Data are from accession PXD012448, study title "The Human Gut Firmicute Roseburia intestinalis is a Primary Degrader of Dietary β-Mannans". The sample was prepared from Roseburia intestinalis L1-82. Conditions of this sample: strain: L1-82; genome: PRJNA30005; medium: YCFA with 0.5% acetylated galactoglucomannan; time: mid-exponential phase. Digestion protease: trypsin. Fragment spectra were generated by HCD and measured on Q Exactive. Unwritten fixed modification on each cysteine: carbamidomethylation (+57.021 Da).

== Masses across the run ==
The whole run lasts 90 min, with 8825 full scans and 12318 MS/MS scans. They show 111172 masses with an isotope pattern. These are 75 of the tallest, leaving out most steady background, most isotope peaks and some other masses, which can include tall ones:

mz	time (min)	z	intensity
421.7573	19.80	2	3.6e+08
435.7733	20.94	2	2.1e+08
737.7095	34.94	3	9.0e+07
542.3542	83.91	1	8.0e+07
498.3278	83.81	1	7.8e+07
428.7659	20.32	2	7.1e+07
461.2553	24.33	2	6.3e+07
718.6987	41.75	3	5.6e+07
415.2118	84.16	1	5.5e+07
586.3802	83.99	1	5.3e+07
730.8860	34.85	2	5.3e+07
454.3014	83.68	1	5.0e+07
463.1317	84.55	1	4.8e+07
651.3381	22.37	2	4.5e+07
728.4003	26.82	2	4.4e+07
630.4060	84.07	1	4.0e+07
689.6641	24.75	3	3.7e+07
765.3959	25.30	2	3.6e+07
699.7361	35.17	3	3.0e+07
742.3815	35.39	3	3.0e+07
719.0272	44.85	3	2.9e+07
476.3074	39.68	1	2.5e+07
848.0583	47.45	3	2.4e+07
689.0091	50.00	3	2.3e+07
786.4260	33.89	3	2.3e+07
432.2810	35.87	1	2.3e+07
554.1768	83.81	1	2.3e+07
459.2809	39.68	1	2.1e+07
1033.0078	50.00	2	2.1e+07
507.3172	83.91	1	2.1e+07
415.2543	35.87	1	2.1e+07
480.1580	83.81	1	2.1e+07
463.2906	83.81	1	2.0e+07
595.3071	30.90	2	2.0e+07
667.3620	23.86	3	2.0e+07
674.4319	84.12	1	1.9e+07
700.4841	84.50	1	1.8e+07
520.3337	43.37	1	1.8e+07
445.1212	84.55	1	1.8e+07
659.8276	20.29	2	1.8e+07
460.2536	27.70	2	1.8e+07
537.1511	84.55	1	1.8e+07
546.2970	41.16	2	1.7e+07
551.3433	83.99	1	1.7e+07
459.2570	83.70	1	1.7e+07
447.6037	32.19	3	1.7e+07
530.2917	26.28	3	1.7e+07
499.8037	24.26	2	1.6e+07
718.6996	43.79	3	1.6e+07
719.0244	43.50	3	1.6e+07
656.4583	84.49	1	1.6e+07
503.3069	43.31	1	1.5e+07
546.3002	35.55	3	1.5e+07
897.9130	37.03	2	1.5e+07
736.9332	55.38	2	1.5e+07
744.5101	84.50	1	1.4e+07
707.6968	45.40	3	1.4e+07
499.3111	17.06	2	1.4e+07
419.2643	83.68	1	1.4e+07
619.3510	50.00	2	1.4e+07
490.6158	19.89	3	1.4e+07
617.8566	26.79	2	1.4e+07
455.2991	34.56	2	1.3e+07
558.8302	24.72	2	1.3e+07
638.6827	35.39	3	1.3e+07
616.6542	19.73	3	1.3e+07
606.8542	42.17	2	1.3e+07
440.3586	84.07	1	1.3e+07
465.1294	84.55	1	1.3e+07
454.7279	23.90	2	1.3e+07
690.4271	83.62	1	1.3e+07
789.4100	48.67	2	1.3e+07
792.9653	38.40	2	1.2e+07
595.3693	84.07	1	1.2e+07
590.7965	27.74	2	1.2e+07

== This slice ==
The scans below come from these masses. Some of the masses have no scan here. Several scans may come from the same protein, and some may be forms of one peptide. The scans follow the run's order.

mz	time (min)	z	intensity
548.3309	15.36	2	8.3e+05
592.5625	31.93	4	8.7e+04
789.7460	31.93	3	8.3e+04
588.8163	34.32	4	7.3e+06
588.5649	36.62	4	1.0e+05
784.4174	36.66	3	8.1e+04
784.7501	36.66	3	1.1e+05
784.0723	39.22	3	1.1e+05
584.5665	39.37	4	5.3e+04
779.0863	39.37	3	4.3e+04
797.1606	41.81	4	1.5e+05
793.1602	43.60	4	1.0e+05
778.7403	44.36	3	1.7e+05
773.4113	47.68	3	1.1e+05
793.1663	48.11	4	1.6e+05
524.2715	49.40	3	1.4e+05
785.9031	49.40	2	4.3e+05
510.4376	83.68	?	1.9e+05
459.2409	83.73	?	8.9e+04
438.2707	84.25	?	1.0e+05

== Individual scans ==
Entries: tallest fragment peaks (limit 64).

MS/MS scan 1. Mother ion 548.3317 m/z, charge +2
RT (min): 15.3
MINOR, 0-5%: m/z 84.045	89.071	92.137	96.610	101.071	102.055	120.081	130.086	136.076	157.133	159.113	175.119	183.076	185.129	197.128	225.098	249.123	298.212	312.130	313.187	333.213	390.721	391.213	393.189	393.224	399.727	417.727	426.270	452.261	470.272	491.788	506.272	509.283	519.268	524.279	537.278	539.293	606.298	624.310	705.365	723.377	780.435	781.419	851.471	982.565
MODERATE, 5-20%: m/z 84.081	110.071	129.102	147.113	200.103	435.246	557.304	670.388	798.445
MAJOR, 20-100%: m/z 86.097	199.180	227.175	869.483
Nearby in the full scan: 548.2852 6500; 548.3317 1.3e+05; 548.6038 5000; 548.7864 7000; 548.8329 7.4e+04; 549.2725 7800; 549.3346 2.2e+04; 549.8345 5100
Suggested sequence: IIAQISHSVK
Conf.: 0.99
Source protein: Glycerol uptake operon antiterminator regulatory protein (glpP, C7GAT0)
Assigned peaks: 84.045 Q-NH3 immonium | 84.081 K-NH3 immonium | 86.097 L/I immonium | 101.071 Q immonium | 110.071 H immonium | 129.102 y1-H2O | 130.086 y1-NH3 | 147.113 y1 | 157.133 int. IA-CO | 185.129 int. IA | 199.180 a2 | 200.103 int. AQ | 225.098 int. SH | 227.175 b2 | 298.212 b3 | 312.130 int. SHS | 313.187 int. IAQ | 333.213 y3 | 390.721 y7-H2O++ | 391.213 y7-NH3++ | 399.727 y7++ | 426.270 b4 | 435.246 y8++ | 452.261 y4-H2O | 470.272 y4 | 491.788 y9++ | 539.293 y5-H2O | 557.304 y5 | 670.388 y6 | 780.435 y7-H2O | 781.419 y7-NH3 | 798.445 y7 | 851.471 y8-H2O | 869.483 y8 | 982.565 y9

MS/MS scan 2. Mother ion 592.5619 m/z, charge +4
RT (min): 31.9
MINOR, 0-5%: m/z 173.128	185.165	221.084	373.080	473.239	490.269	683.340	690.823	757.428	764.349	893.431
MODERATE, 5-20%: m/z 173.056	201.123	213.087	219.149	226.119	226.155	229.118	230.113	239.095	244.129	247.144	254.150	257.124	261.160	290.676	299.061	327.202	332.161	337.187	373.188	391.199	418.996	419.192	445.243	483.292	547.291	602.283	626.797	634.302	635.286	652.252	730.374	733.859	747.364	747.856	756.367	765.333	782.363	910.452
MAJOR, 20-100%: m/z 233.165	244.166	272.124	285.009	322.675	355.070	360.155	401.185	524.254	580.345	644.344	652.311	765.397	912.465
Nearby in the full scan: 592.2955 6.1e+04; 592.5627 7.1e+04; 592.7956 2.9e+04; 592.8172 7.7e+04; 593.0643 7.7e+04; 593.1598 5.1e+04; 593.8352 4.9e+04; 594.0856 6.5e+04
Suggested sequence: QQQHM(ox)IKPDFIEVLPGVM(ox)PK
Conf.: 0.99
Source protein: Glycerol uptake operon antiterminator regulatory protein (glpP, C7GAT0)
Assigned peaks: 226.155 y2-H2O | 244.166 y2 | 254.150 int. PGV | 257.124 b2 | 290.676 y6-CH4SO++ | 322.675 y6++ | 327.202 y3-CH4SO | 360.155 int. PDF | 373.188 y3-H2O | 391.199 y3 | 401.185 int. PGVM(ox) | 473.239 y4-NH3 | 483.292 y5-CH4SO | 490.269 y4 | 547.291 y5 | 580.345 y6-CH4SO | 602.283 int. PDFIE | 626.797 b10-NH3++ | 644.344 y6 | 652.252 b5-NH3 | 683.340 b11-NH3++ | 747.364 b12-H2O++ | 747.856 b12-NH3++ | 756.367 b12++ | 757.428 y7 | 764.349 b6-H2O | 765.333 b6-NH3 | 782.363 b6 | 893.431 b7-NH3 | 910.452 b7

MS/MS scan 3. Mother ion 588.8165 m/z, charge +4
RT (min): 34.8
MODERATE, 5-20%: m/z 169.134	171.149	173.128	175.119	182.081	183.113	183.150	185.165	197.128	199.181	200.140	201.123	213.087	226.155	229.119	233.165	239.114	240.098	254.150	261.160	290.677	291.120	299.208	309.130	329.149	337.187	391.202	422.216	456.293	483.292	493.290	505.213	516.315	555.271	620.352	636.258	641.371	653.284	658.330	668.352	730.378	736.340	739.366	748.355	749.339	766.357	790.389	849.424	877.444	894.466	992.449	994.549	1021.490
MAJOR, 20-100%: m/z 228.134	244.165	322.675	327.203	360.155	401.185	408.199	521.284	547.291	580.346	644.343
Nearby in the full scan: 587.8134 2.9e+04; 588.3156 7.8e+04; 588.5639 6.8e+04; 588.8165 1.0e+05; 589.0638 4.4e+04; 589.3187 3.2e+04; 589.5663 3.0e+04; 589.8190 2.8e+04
Suggested sequence: QQQHMIKPDFIEVLPGVM(ox)PK selected as M+1
Conf.: 0.90
Source protein: Glycerol uptake operon antiterminator regulatory protein (glpP, C7GAT0)
Assigned peaks: 226.155 y2-H2O | 239.114 b2-H2O | 240.098 b2-NH3 | 244.165 y2 | 254.150 int. PGV | 290.677 y6-CH4SO++ | 322.675 y6++ | 327.203 y3-CH4SO | 360.155 int. PDF | 391.202 y3 | 401.185 int. PGVM(ox) | 483.292 y5-CH4SO | 505.213 b4-NH3 | 547.291 y5 | 580.346 y6-CH4SO | 636.258 b5-NH3 | 644.343 y6 | 653.284 b5 | 739.366 b12-H2O++ | 748.355 b6-H2O | 749.339 b6-NH3 | 877.444 b7-NH3 | 894.466 b7

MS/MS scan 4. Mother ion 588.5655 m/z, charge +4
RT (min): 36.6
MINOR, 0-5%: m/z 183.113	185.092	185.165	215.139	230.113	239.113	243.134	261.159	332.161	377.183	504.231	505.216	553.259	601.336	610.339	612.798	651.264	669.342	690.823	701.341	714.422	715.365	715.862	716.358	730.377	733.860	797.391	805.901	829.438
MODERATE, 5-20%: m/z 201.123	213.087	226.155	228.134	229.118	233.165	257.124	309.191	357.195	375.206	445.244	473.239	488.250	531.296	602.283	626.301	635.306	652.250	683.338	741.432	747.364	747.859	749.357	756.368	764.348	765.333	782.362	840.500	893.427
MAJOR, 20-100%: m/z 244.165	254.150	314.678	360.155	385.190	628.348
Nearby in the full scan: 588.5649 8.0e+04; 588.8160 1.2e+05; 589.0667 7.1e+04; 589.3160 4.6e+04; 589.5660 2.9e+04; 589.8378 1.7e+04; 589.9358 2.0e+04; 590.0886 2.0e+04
Relative to scan 2, the neutral mass is about 15.99 Da lighter. The peaks in common include that scan's b2, b6, b12++ and y2. Moved by the same mass, divided by the ion's charge: scan 2's y3 to 375.206, y5 to 531.296, y6 to 628.348, y6++ to 314.678, y7 to 741.432.
Suggested sequence: QQQHM(ox)IKPDFIEVLPGVMPK
Conf.: 0.99
Source protein: Glycerol uptake operon antiterminator regulatory protein (glpP, C7GAT0)
Assigned peaks: 185.092 int. PD-CO | 201.123 int. EV-CO | 213.087 int. PD | 215.139 int. IE-CO | 226.155 y2-H2O | 229.118 int. EV | 233.165 int. FI-CO | 239.113 b2-H2O | 243.134 int. IE | 244.165 y2 | 254.150 int. PGV | 257.124 b2 | 261.159 int. FI | 314.678 y6++ | 357.195 y3-H2O | 360.155 int. PDF | 375.206 y3 | 385.190 int. PGVM | 473.239 int. PDFI | 488.250 int. KPDF | 504.231 b4-H2O | 505.216 b4-NH3 | 531.296 y5 | 553.259 b9-NH3++ | 602.283 int. PDFIE | 626.301 b10-H2O++ | 628.348 y6 | 635.306 b10++ | 651.264 b5-H2O | 652.250 b5-NH3 | 683.338 b11-NH3++ | 741.432 y7 | 747.364 b12-H2O++ | 747.859 b12-NH3++ | 756.368 b12++ | 764.348 b6-H2O | 765.333 b6-NH3 | 782.362 b6 | 797.391 b13-NH3++ | 805.901 b13++ | 840.500 y8 | 893.427 b7-NH3

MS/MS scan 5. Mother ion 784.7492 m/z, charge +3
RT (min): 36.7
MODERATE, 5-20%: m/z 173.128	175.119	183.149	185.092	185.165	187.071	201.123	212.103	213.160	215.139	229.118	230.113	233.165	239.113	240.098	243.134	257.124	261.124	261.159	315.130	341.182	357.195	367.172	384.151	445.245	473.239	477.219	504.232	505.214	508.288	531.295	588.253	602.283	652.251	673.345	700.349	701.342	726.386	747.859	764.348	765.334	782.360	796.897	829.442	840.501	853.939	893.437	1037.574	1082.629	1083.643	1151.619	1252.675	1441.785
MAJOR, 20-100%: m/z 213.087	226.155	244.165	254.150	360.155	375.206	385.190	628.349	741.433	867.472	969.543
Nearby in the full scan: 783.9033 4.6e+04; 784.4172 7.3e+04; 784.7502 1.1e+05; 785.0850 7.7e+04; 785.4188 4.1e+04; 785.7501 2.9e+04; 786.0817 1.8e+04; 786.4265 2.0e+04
Suggested sequence: QQQHM(ox)IKPDFIEVLPGVMPK selected as M+1
Conf.: 0.99
Source protein: Glycerol uptake operon antiterminator regulatory protein (glpP, C7GAT0)
Assigned peaks: 185.092 int. PD-CO | 185.165 int. VL-CO | 201.123 int. EV-CO | 213.087 int. PD | 213.160 int. VL | 215.139 int. IE-CO | 226.155 y2-H2O | 229.118 int. EV | 233.165 int. FI-CO | 239.113 b2-H2O | 240.098 b2-NH3 | 243.134 int. IE | 244.165 y2 | 254.150 int. PGV | 257.124 b2 | 261.159 int. FI | 341.182 int. KPD | 357.195 y3-H2O | 360.155 int. PDF | 367.172 b3-H2O | 375.206 y3 | 385.190 int. PGVM | 473.239 int. PDFI | 504.232 b4-H2O | 505.214 b4-NH3 | 531.295 y5 | 602.283 int. PDFIE | 628.349 y6 | 652.251 b5-NH3 | 741.433 y7 | 747.859 b12-NH3++ | 764.348 b6-H2O | 765.334 b6-NH3 | 782.360 b6 | 796.897 b13-H2O++ | 840.501 y8 | 853.939 b14-NH3++ | 893.437 b7-NH3 | 969.543 y9 | 1082.629 y10 | 1441.785 y13

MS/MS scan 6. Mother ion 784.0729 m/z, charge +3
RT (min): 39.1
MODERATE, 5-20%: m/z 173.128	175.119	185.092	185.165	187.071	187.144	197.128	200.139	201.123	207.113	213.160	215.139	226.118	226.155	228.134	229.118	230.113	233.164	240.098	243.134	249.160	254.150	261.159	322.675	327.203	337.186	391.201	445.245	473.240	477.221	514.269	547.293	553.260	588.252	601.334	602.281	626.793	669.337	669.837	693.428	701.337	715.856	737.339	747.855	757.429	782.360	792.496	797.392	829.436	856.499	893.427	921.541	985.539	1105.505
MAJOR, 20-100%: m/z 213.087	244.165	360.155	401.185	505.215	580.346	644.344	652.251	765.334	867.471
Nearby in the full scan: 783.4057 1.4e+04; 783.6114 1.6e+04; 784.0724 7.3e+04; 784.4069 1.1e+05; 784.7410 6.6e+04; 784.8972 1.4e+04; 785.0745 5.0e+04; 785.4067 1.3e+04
Against scan 2, this peptide measures about 17.02 Da lighter. Recurring here: scan 2's y2, y3, y5, y6, y6++ and y7. Shifted by that mass, divided by the ion's charge: scan 2's b2 to 240.098, b6 to 765.334, b7 to 893.427, b12++ to 747.855.
Suggested sequence: (pyro)-QQQHM(ox)IKPDFIEVLPGVM(ox)PK
Conf.: 0.99
Source protein: Glycerol uptake operon antiterminator regulatory protein (glpP, C7GAT0)
Assigned peaks: 226.155 y2-H2O | 240.098 b2 | 244.165 y2 | 254.150 int. PGV | 322.675 y6++ | 327.203 y3-CH4SO | 360.155 int. PDF | 391.201 y3 | 401.185 int. PGVM(ox) | 473.240 y4-NH3 | 477.221 a4 | 505.215 b4 | 547.293 y5 | 553.260 b9++ | 580.346 y6-CH4SO | 588.252 b5-CH4SO | 602.281 int. PDFIE | 626.793 b10++ | 644.344 y6 | 652.251 b5 | 693.428 y7-CH4SO | 701.337 b6-CH4SO | 737.339 a6 | 747.855 b12++ | 757.429 y7 | 765.334 b6 | 792.496 y8-CH4SO | 797.392 b13++ | 829.436 b7-CH4SO | 856.499 y8 | 893.427 b7 | 921.541 y9-CH4SO | 985.539 y9 | 1105.505 b9

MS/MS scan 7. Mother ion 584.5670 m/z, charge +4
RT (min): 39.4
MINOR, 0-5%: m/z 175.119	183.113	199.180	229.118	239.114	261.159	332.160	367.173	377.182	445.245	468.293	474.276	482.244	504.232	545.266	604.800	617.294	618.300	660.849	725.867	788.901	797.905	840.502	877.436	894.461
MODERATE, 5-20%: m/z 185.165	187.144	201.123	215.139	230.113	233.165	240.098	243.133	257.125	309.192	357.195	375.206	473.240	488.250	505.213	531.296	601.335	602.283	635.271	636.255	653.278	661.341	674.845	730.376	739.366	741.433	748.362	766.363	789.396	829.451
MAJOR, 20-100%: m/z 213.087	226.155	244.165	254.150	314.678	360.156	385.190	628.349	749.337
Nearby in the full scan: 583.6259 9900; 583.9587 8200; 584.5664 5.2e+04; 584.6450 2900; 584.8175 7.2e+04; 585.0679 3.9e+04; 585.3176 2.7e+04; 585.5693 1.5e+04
Relative to scan 4, the neutral mass is about 15.99 Da lighter. The peaks in common include scan 4's b2, y2, y3, y5, y6, y6++, y7 and y8. Shifted by that mass, divided by the ion's charge: scan 4's b6 to 766.363, b13++ to 797.905.
Suggested sequence: QQQHMIKPDFIEVLPGVMPK
Conf.: 0.99
Source protein: Glycerol uptake operon antiterminator regulatory protein (glpP, C7GAT0)
Assigned peaks: 201.123 int. EV-CO | 213.087 int. PD | 215.139 int. IE-CO | 226.155 y2-H2O | 229.118 int. EV | 233.165 int. FI-CO | 239.114 b2-H2O | 240.098 b2-NH3 | 243.133 int. IE | 244.165 y2 | 254.150 int. PGV | 257.125 b2 | 261.159 int. FI | 314.678 y6++ | 357.195 y3-H2O | 360.156 int. PDF | 367.173 b3-H2O | 375.206 y3 | 385.190 int. PGVM | 473.240 int. PDFI | 474.276 y4 | 482.244 int. PGVMP | 488.250 int. KPDF | 504.232 b4-H2O | 505.213 b4-NH3 | 531.296 y5 | 545.266 b9-NH3++ | 602.283 int. PDFIE | 618.300 b10-H2O++ | 628.349 y6 | 635.271 b5-H2O | 636.255 b5-NH3 | 653.278 b5 | 674.845 b11-H2O++ | 730.376 b19+++ | 739.366 b12-H2O++ | 741.433 y7 | 749.337 b6-NH3 | 766.363 b6 | 788.901 b13-H2O++ | 789.396 b13-NH3++ | 797.905 b13++ | 840.502 y8 | 877.436 b7-NH3 | 894.461 b7

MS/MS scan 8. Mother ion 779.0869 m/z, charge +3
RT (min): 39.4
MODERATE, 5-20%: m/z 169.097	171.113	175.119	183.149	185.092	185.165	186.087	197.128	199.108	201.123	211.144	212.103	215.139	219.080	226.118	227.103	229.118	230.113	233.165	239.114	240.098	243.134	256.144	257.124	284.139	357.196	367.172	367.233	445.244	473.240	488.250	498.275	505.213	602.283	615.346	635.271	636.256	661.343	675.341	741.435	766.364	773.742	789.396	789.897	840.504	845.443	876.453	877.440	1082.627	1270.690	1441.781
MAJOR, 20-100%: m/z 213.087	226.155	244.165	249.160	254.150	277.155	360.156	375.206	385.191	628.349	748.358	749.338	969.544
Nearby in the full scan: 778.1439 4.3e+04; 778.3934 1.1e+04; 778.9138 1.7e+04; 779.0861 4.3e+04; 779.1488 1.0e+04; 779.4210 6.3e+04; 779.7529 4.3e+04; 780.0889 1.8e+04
Same neutral mass as scan 7, at another charge and at about the same time. Shared peaks include scan 7's b2, b6, y2, y3, y6, y7 and y8.
Suggested sequence: QQQHMIKPDFIEVLPGVMPK
Conf.: 0.99
Source protein: Glycerol uptake operon antiterminator regulatory protein (glpP, C7GAT0)
Assigned peaks: 183.149 int. LP-CO | 185.092 int. PD-CO | 201.123 int. EV-CO | 211.144 int. LP | 213.087 int. PD | 215.139 int. IE-CO | 226.155 y2-H2O | 229.118 int. EV | 239.114 b2-H2O | 240.098 b2-NH3 | 243.134 int. IE | 244.165 y2 | 254.150 int. PGV | 257.124 b2 | 357.196 y3-H2O | 360.156 int. PDF | 367.172 b3-H2O | 367.233 int. VLPG | 375.206 y3 | 385.191 b3 | 473.240 int. PDFI | 488.250 int. KPDF | 505.213 b4-NH3 | 602.283 int. PDFIE | 615.346 y11++ | 628.349 y6 | 635.271 b5-H2O | 636.256 b5-NH3 | 675.341 b11-NH3++ | 741.435 y7 | 748.358 b12++ | 749.338 b6-NH3 | 766.364 b6 | 789.396 b13-NH3++ | 789.897 b13-NH3++ M+1 | 840.504 y8 | 845.443 b14-H2O++ | 876.453 b7-H2O | 877.440 b7-NH3 | 969.544 y9 | 1082.627 y10 | 1441.781 y13

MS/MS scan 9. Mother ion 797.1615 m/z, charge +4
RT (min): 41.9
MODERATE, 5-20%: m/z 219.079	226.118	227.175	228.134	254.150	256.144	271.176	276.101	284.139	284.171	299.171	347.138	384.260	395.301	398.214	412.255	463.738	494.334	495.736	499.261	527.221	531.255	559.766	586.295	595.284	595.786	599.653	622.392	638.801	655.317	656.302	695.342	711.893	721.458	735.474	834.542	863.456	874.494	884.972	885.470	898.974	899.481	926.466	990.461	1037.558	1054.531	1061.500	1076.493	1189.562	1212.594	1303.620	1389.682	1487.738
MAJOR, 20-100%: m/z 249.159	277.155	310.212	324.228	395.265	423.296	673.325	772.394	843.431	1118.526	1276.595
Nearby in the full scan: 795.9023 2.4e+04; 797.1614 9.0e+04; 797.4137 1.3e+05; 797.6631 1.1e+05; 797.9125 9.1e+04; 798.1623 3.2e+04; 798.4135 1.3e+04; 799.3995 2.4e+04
Suggested sequence: VPIIAGGLITDKEDVM(ox)GALSAGAM(ox)AVSSTNHK
Conf.: 0.99
Source protein: Glycerol uptake operon antiterminator regulatory protein (glpP, C7GAT0)
Assigned peaks: 219.079 int. AM(ox) | 227.175 int. II | 228.134 int. GGL | 276.101 int. M(ox)GA | 284.171 y2 | 299.171 int. IAGG | 310.212 b3 | 324.228 int. PII | 347.138 int. AGAM(ox) | 395.265 int. PIIA | 395.301 a4 | 398.214 y3 | 423.296 b4 | 463.738 y9-CH4SO++ | 494.334 b5 | 495.736 y9++ | 499.261 y4 | 531.255 y10++ | 559.766 y11++ | 586.295 y5 | 595.284 y12++ | 595.786 y12++ M+1 | 638.801 y13++ | 655.317 y6-H2O | 656.302 y6-NH3 | 673.325 y6 | 695.342 y14++ | 711.893 b14++ | 721.458 b8 | 772.394 y7 | 834.542 b9 | 843.431 y8 | 863.456 b17++ | 898.974 b18++ | 926.466 y9-CH4SO | 990.461 y9 | 1054.531 y11-CH4SO | 1061.500 y10 | 1118.526 y11 | 1189.562 y12 | 1212.594 y13-CH4SO | 1276.595 y13 | 1389.682 y14

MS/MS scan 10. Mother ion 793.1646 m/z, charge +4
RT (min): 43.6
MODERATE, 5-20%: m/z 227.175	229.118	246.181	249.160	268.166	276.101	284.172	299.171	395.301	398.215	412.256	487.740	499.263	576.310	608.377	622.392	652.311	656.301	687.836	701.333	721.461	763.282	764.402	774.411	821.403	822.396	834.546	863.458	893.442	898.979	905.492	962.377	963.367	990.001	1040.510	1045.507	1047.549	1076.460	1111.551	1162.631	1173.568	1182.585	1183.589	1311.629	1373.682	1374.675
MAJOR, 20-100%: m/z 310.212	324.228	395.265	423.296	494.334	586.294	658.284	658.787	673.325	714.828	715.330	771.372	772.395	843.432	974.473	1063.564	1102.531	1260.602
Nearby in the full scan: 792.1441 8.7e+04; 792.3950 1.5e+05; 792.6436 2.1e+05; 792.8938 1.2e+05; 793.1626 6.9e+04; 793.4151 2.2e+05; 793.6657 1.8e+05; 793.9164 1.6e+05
Relative to scan 9, this peptide measures about 15.99 Da lighter. The peaks in common include that scan's b18++, y2, y3, y4, y5, y6, y7 and y8. Moved by the same mass, divided by the ion's charge: scan 9's y9 to 974.473, y9++ to 487.740, y10 to 1045.507, y11 to 1102.531, y12 to 1173.568.
Suggested sequence: VPIIAGGLITDKEDVM(ox)GALSAGAMAVSSTNHK
Conf.: 0.99
Source protein: Glycerol uptake operon antiterminator regulatory protein (glpP, C7GAT0)
Assigned peaks: 227.175 int. II | 276.101 int. M(ox)GA | 284.172 y2 | 299.171 int. IAGG | 310.212 b3 | 324.228 int. PII | 395.265 int. PIIA | 395.301 a4 | 398.215 y3 | 423.296 b4 | 487.740 y9++ | 494.334 b5 | 499.263 y4 | 586.294 y5 | 608.377 b7 | 656.301 y6-NH3 | 673.325 y6 | 721.461 b8 | 772.395 y7 | 834.546 b9 | 843.432 y8 | 863.458 b17++ | 898.979 b18++ | 974.473 y9 | 1045.507 y10 | 1102.531 y11 | 1173.568 y12 | 1260.602 y13 | 1373.682 y14 | 1374.675 y14 M+1

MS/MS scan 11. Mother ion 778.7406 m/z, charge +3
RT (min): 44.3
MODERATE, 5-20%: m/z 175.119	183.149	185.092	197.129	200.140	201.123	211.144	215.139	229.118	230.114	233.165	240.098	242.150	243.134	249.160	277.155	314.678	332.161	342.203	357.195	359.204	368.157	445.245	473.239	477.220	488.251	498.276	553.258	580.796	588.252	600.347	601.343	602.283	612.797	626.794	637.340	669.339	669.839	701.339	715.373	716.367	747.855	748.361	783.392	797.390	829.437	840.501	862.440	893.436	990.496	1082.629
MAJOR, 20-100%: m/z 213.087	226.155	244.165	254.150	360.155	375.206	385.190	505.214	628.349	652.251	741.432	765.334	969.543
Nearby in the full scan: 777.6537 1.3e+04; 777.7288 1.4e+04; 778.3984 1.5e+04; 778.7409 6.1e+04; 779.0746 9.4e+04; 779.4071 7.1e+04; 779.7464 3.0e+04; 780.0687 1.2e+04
Relative to scan 6, the neutral mass is about 16.00 Da lighter. Shared peaks include scan 6's b5, b6, b7, b9++, b10++, b12++, b13++ and y2. Moved by the same mass, divided by the ion's charge: scan 6's y3 to 375.206, y6 to 628.349, y6++ to 314.678, y7 to 741.432, y8 to 840.501.
Suggested sequence: (pyro)-QQQHM(ox)IKPDFIEVLPGVMPK
Conf.: 0.99
Source protein: Glycerol uptake operon antiterminator regulatory protein (glpP, C7GAT0)
Assigned peaks: 183.149 int. LP-CO | 185.092 int. PD-CO | 201.123 int. EV-CO | 211.144 int. LP | 213.087 int. PD | 215.139 int. IE-CO | 226.155 y2-H2O | 229.118 int. EV | 240.098 b2 | 243.134 int. IE | 244.165 y2 | 254.150 int. PGV | 314.678 y6++ | 342.203 int. IEV | 357.195 y3-H2O | 360.155 int. PDF | 368.157 b3 | 375.206 y3 | 385.190 int. PGVM | 473.239 int. PDFI | 477.220 a4 | 488.251 int. KPDF | 505.214 b4 | 553.258 b9++ | 588.252 b5-CH4SO | 602.283 int. PDFIE | 626.794 b10++ | 628.349 y6 | 652.251 b5 | 701.339 b6-CH4SO | 741.432 y7 | 747.855 b12++ | 748.361 b12++ M+1 | 765.334 b6 | 797.390 b13++ | 829.437 b7-CH4SO | 840.501 y8 | 893.436 b7 | 969.543 y9 | 1082.629 y10

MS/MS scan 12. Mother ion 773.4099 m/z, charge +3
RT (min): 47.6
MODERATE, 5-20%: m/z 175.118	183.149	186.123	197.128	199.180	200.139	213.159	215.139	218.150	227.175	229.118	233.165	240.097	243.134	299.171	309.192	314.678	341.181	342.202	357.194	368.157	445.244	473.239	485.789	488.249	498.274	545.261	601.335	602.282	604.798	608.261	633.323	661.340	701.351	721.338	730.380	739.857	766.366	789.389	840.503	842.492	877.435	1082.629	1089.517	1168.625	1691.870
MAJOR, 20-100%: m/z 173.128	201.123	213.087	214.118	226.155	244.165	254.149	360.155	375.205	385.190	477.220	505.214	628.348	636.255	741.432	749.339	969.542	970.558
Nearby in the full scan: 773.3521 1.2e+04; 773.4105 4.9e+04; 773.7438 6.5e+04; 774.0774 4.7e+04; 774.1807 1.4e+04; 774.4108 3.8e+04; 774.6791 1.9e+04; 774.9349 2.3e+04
Relative to scan 11, this peptide measures about 15.99 Da lighter. Recurring here: scan 11's y2, y3, y6, y6++, y7, y8, y9 and y10. Shifted by that mass, divided by the ion's charge: scan 11's b5 to 636.255, b6 to 749.339, b7 to 877.435, b9++ to 545.261, b12++ to 739.857.
Suggested sequence: (pyro)-QQQHMIKPDFIEVLPGVMPK
Conf.: 0.99
Source protein: Glycerol uptake operon antiterminator regulatory protein (glpP, C7GAT0)
Assigned peaks: 201.123 int. EV-CO | 213.087 int. PD | 213.159 int. VL | 215.139 int. IE-CO | 226.155 y2-H2O | 229.118 int. EV | 240.097 b2 | 243.134 int. IE | 244.165 y2 | 254.149 int. PGV | 314.678 y6++ | 341.181 int. KPD | 342.202 int. IEV | 357.194 y3-H2O | 360.155 int. PDF | 368.157 b3 | 375.205 y3 | 385.190 int. PGVM | 473.239 int. PDFI | 477.220 a4 | 488.249 int. KPDF | 505.214 b4 | 545.261 b9++ | 602.282 int. PDFIE | 608.261 a5 | 628.348 y6 | 636.255 b5 | 701.351 int. PDFIEV | 739.857 b12++ | 741.432 y7 | 749.339 b6 | 789.389 b13++ | 840.503 y8 | 877.435 b7 | 969.542 y9 | 1082.629 y10 | 1089.517 b9

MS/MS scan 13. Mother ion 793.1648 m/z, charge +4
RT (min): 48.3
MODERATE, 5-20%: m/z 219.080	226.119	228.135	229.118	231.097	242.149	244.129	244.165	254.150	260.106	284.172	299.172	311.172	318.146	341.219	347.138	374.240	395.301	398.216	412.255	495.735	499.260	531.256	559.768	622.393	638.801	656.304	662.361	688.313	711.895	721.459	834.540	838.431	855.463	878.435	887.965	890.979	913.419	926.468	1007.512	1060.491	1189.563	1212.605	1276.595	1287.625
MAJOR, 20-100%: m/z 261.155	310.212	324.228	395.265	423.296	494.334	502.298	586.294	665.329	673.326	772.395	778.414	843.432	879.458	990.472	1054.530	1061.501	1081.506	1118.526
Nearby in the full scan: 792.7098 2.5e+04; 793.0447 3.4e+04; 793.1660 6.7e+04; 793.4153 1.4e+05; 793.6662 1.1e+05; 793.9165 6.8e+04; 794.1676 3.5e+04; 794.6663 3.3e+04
The same precursor as scan 10, but 5 min later. A modification may sit on another residue here, which would move the fragments between the two sites. Recurring here: that scan's b9, y2, y3, y4, y5, y6, y7 and y8.
Suggested sequence: VPIIAGGLITDKEDVMGALSAGAM(ox)AVSSTNHK
Conf.: 0.99
Source protein: Glycerol uptake operon antiterminator regulatory protein (glpP, C7GAT0)
Assigned peaks: 219.080 int. AM(ox) | 228.135 int. GGL | 242.149 int. IAG | 244.129 int. DK | 260.106 int. MGA | 284.172 y2 | 299.172 int. IAGG | 310.212 b3 | 318.146 int. M(ox)AV | 324.228 int. PII | 341.219 int. GGLI | 347.138 int. AGAM(ox) | 395.265 int. PIIA | 395.301 a4 | 398.216 y3 | 423.296 b4 | 494.334 b5 | 495.735 y9++ | 499.260 y4 | 531.256 y10++ | 559.768 y11++ | 586.294 y5 | 638.801 y13++ | 656.304 y6-NH3 | 673.326 y6 | 711.895 b14++ | 721.459 b8 | 772.395 y7 | 834.540 b9 | 843.432 y8 | 855.463 b17++ | 890.979 b18++ | 926.468 y9-CH4SO | 990.472 y9 | 1054.530 y11-CH4SO | 1061.501 y10 | 1118.526 y11 | 1189.563 y12 | 1212.605 y13-CH4SO | 1276.595 y13

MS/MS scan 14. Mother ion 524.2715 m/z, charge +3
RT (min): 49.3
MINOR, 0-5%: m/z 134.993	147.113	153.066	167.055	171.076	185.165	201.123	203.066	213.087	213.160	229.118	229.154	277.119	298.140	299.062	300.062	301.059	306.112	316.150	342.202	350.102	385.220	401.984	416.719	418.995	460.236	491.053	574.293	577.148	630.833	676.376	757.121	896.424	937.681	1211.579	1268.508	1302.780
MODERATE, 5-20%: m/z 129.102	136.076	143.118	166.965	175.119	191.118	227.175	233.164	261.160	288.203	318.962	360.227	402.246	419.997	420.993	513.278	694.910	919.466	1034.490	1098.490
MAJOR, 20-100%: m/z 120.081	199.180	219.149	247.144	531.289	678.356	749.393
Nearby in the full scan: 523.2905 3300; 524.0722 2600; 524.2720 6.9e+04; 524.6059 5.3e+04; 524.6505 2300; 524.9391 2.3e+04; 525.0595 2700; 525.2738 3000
Suggested sequence: VFLLDSM(ox)AFENIR
Conf.: 0.99
Source protein: Glycerol uptake operon antiterminator regulatory protein (glpP, C7GAT0)
Assigned peaks: 120.081 F immonium | 175.119 y1 | 199.180 int. LL-CO | 201.123 int. LD-CO | 203.066 int. DS | 219.149 a2 | 227.175 int. LL | 229.118 int. LD | 233.164 int. FL-CO | 247.144 b2 | 261.160 int. FL | 277.119 int. FE | 288.203 y2 | 298.140 int. LDS-H2O | 306.112 int. SM(ox)A | 316.150 int. LDS | 342.202 int. LLD | 350.102 int. DSM(ox) | 360.227 b3 | 385.220 y3-NH3 | 402.246 y3 | 513.278 y4-H2O | 531.289 y4 | 678.356 y5 | 749.393 y6 | 896.424 y7 | 919.466 y8-CH4SO | 1034.490 y9-CH4SO | 1098.490 y9 | 1211.579 y10

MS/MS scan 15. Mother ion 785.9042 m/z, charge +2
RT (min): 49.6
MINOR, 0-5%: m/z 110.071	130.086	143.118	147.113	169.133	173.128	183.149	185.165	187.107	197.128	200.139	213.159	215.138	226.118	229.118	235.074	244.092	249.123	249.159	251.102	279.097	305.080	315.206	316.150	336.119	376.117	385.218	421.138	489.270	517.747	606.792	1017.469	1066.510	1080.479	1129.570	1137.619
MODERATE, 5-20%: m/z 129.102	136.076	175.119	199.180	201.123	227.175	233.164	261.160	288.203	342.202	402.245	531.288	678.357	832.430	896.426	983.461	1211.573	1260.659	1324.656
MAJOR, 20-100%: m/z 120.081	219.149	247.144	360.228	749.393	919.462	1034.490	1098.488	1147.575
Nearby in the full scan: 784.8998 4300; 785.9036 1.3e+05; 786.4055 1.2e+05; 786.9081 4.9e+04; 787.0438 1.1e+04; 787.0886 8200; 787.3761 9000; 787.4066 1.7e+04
The same neutral mass as scan 14, in a different charge state and at about the same time. Recurring here: that scan's y2, y3, y4, y5, y6, y7, y9 and y10.
Suggested sequence: VFLLDSM(ox)AFENIR
Conf.: 0.99
Source protein: Glycerol uptake operon antiterminator regulatory protein (glpP, C7GAT0)
Assigned peaks: 120.081 F immonium | 175.119 y1 | 199.180 int. LL-CO | 201.123 int. LD-CO | 219.149 a2 | 227.175 int. LL | 229.118 int. LD | 233.164 int. FL-CO | 235.074 int. SM(ox) | 244.092 int. EN | 247.144 b2 | 261.160 int. FL | 288.203 y2 | 316.150 int. LDS | 342.202 int. LLD | 360.228 b3 | 385.218 y3-NH3 | 402.245 y3 | 421.138 int. DSM(ox)A | 489.270 int. FLLD | 531.288 y4 | 678.357 y5 | 749.393 y6 | 832.430 y7-CH4SO | 896.426 y7 | 919.462 y8-CH4SO | 983.461 y8 | 1034.490 y9-CH4SO | 1080.479 y9-H2O | 1098.488 y9 | 1147.575 y10-CH4SO | 1211.573 y10 | 1260.659 y11-CH4SO | 1324.656 y11

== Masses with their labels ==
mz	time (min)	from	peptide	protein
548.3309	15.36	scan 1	IIAQISHSVK	glpP
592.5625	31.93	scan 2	QQQHM(ox)IKPDFIEVLPGVM(ox)PK	glpP
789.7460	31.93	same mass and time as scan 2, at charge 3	QQQHM(ox)IKPDFIEVLPGVM(ox)PK	glpP
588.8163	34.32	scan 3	QQQHMIKPDFIEVLPGVM(ox)PK selected as M+1	glpP
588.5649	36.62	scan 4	QQQHM(ox)IKPDFIEVLPGVMPK	glpP
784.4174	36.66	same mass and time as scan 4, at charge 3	QQQHM(ox)IKPDFIEVLPGVMPK	glpP
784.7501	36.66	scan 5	QQQHM(ox)IKPDFIEVLPGVMPK selected as M+1	glpP
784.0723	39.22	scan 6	(pyro)-QQQHM(ox)IKPDFIEVLPGVM(ox)PK	glpP
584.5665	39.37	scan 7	QQQHMIKPDFIEVLPGVMPK	glpP
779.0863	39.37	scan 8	QQQHMIKPDFIEVLPGVMPK	glpP
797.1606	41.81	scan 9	VPIIAGGLITDKEDVM(ox)GALSAGAM(ox)AVSSTNHK	glpP
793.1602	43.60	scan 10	VPIIAGGLITDKEDVM(ox)GALSAGAMAVSSTNHK	glpP
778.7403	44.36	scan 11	(pyro)-QQQHM(ox)IKPDFIEVLPGVMPK	glpP
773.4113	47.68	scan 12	(pyro)-QQQHMIKPDFIEVLPGVMPK	glpP
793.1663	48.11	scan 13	VPIIAGGLITDKEDVMGALSAGAM(ox)AVSSTNHK	glpP
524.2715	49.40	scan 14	VFLLDSM(ox)AFENIR	glpP
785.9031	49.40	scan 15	VFLLDSM(ox)AFENIR	glpP
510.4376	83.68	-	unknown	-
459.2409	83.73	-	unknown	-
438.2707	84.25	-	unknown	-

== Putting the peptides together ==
- Scans 1, 2, 3, 4, 5, 6, 7, 8, 9, 10, 11, 12, 13, 14 and 15: 4 peptides of Glycerol uptake operon antiterminator regulatory protein (glpP, C7GAT0). These scans cover residues 111-185 of its 189 residues.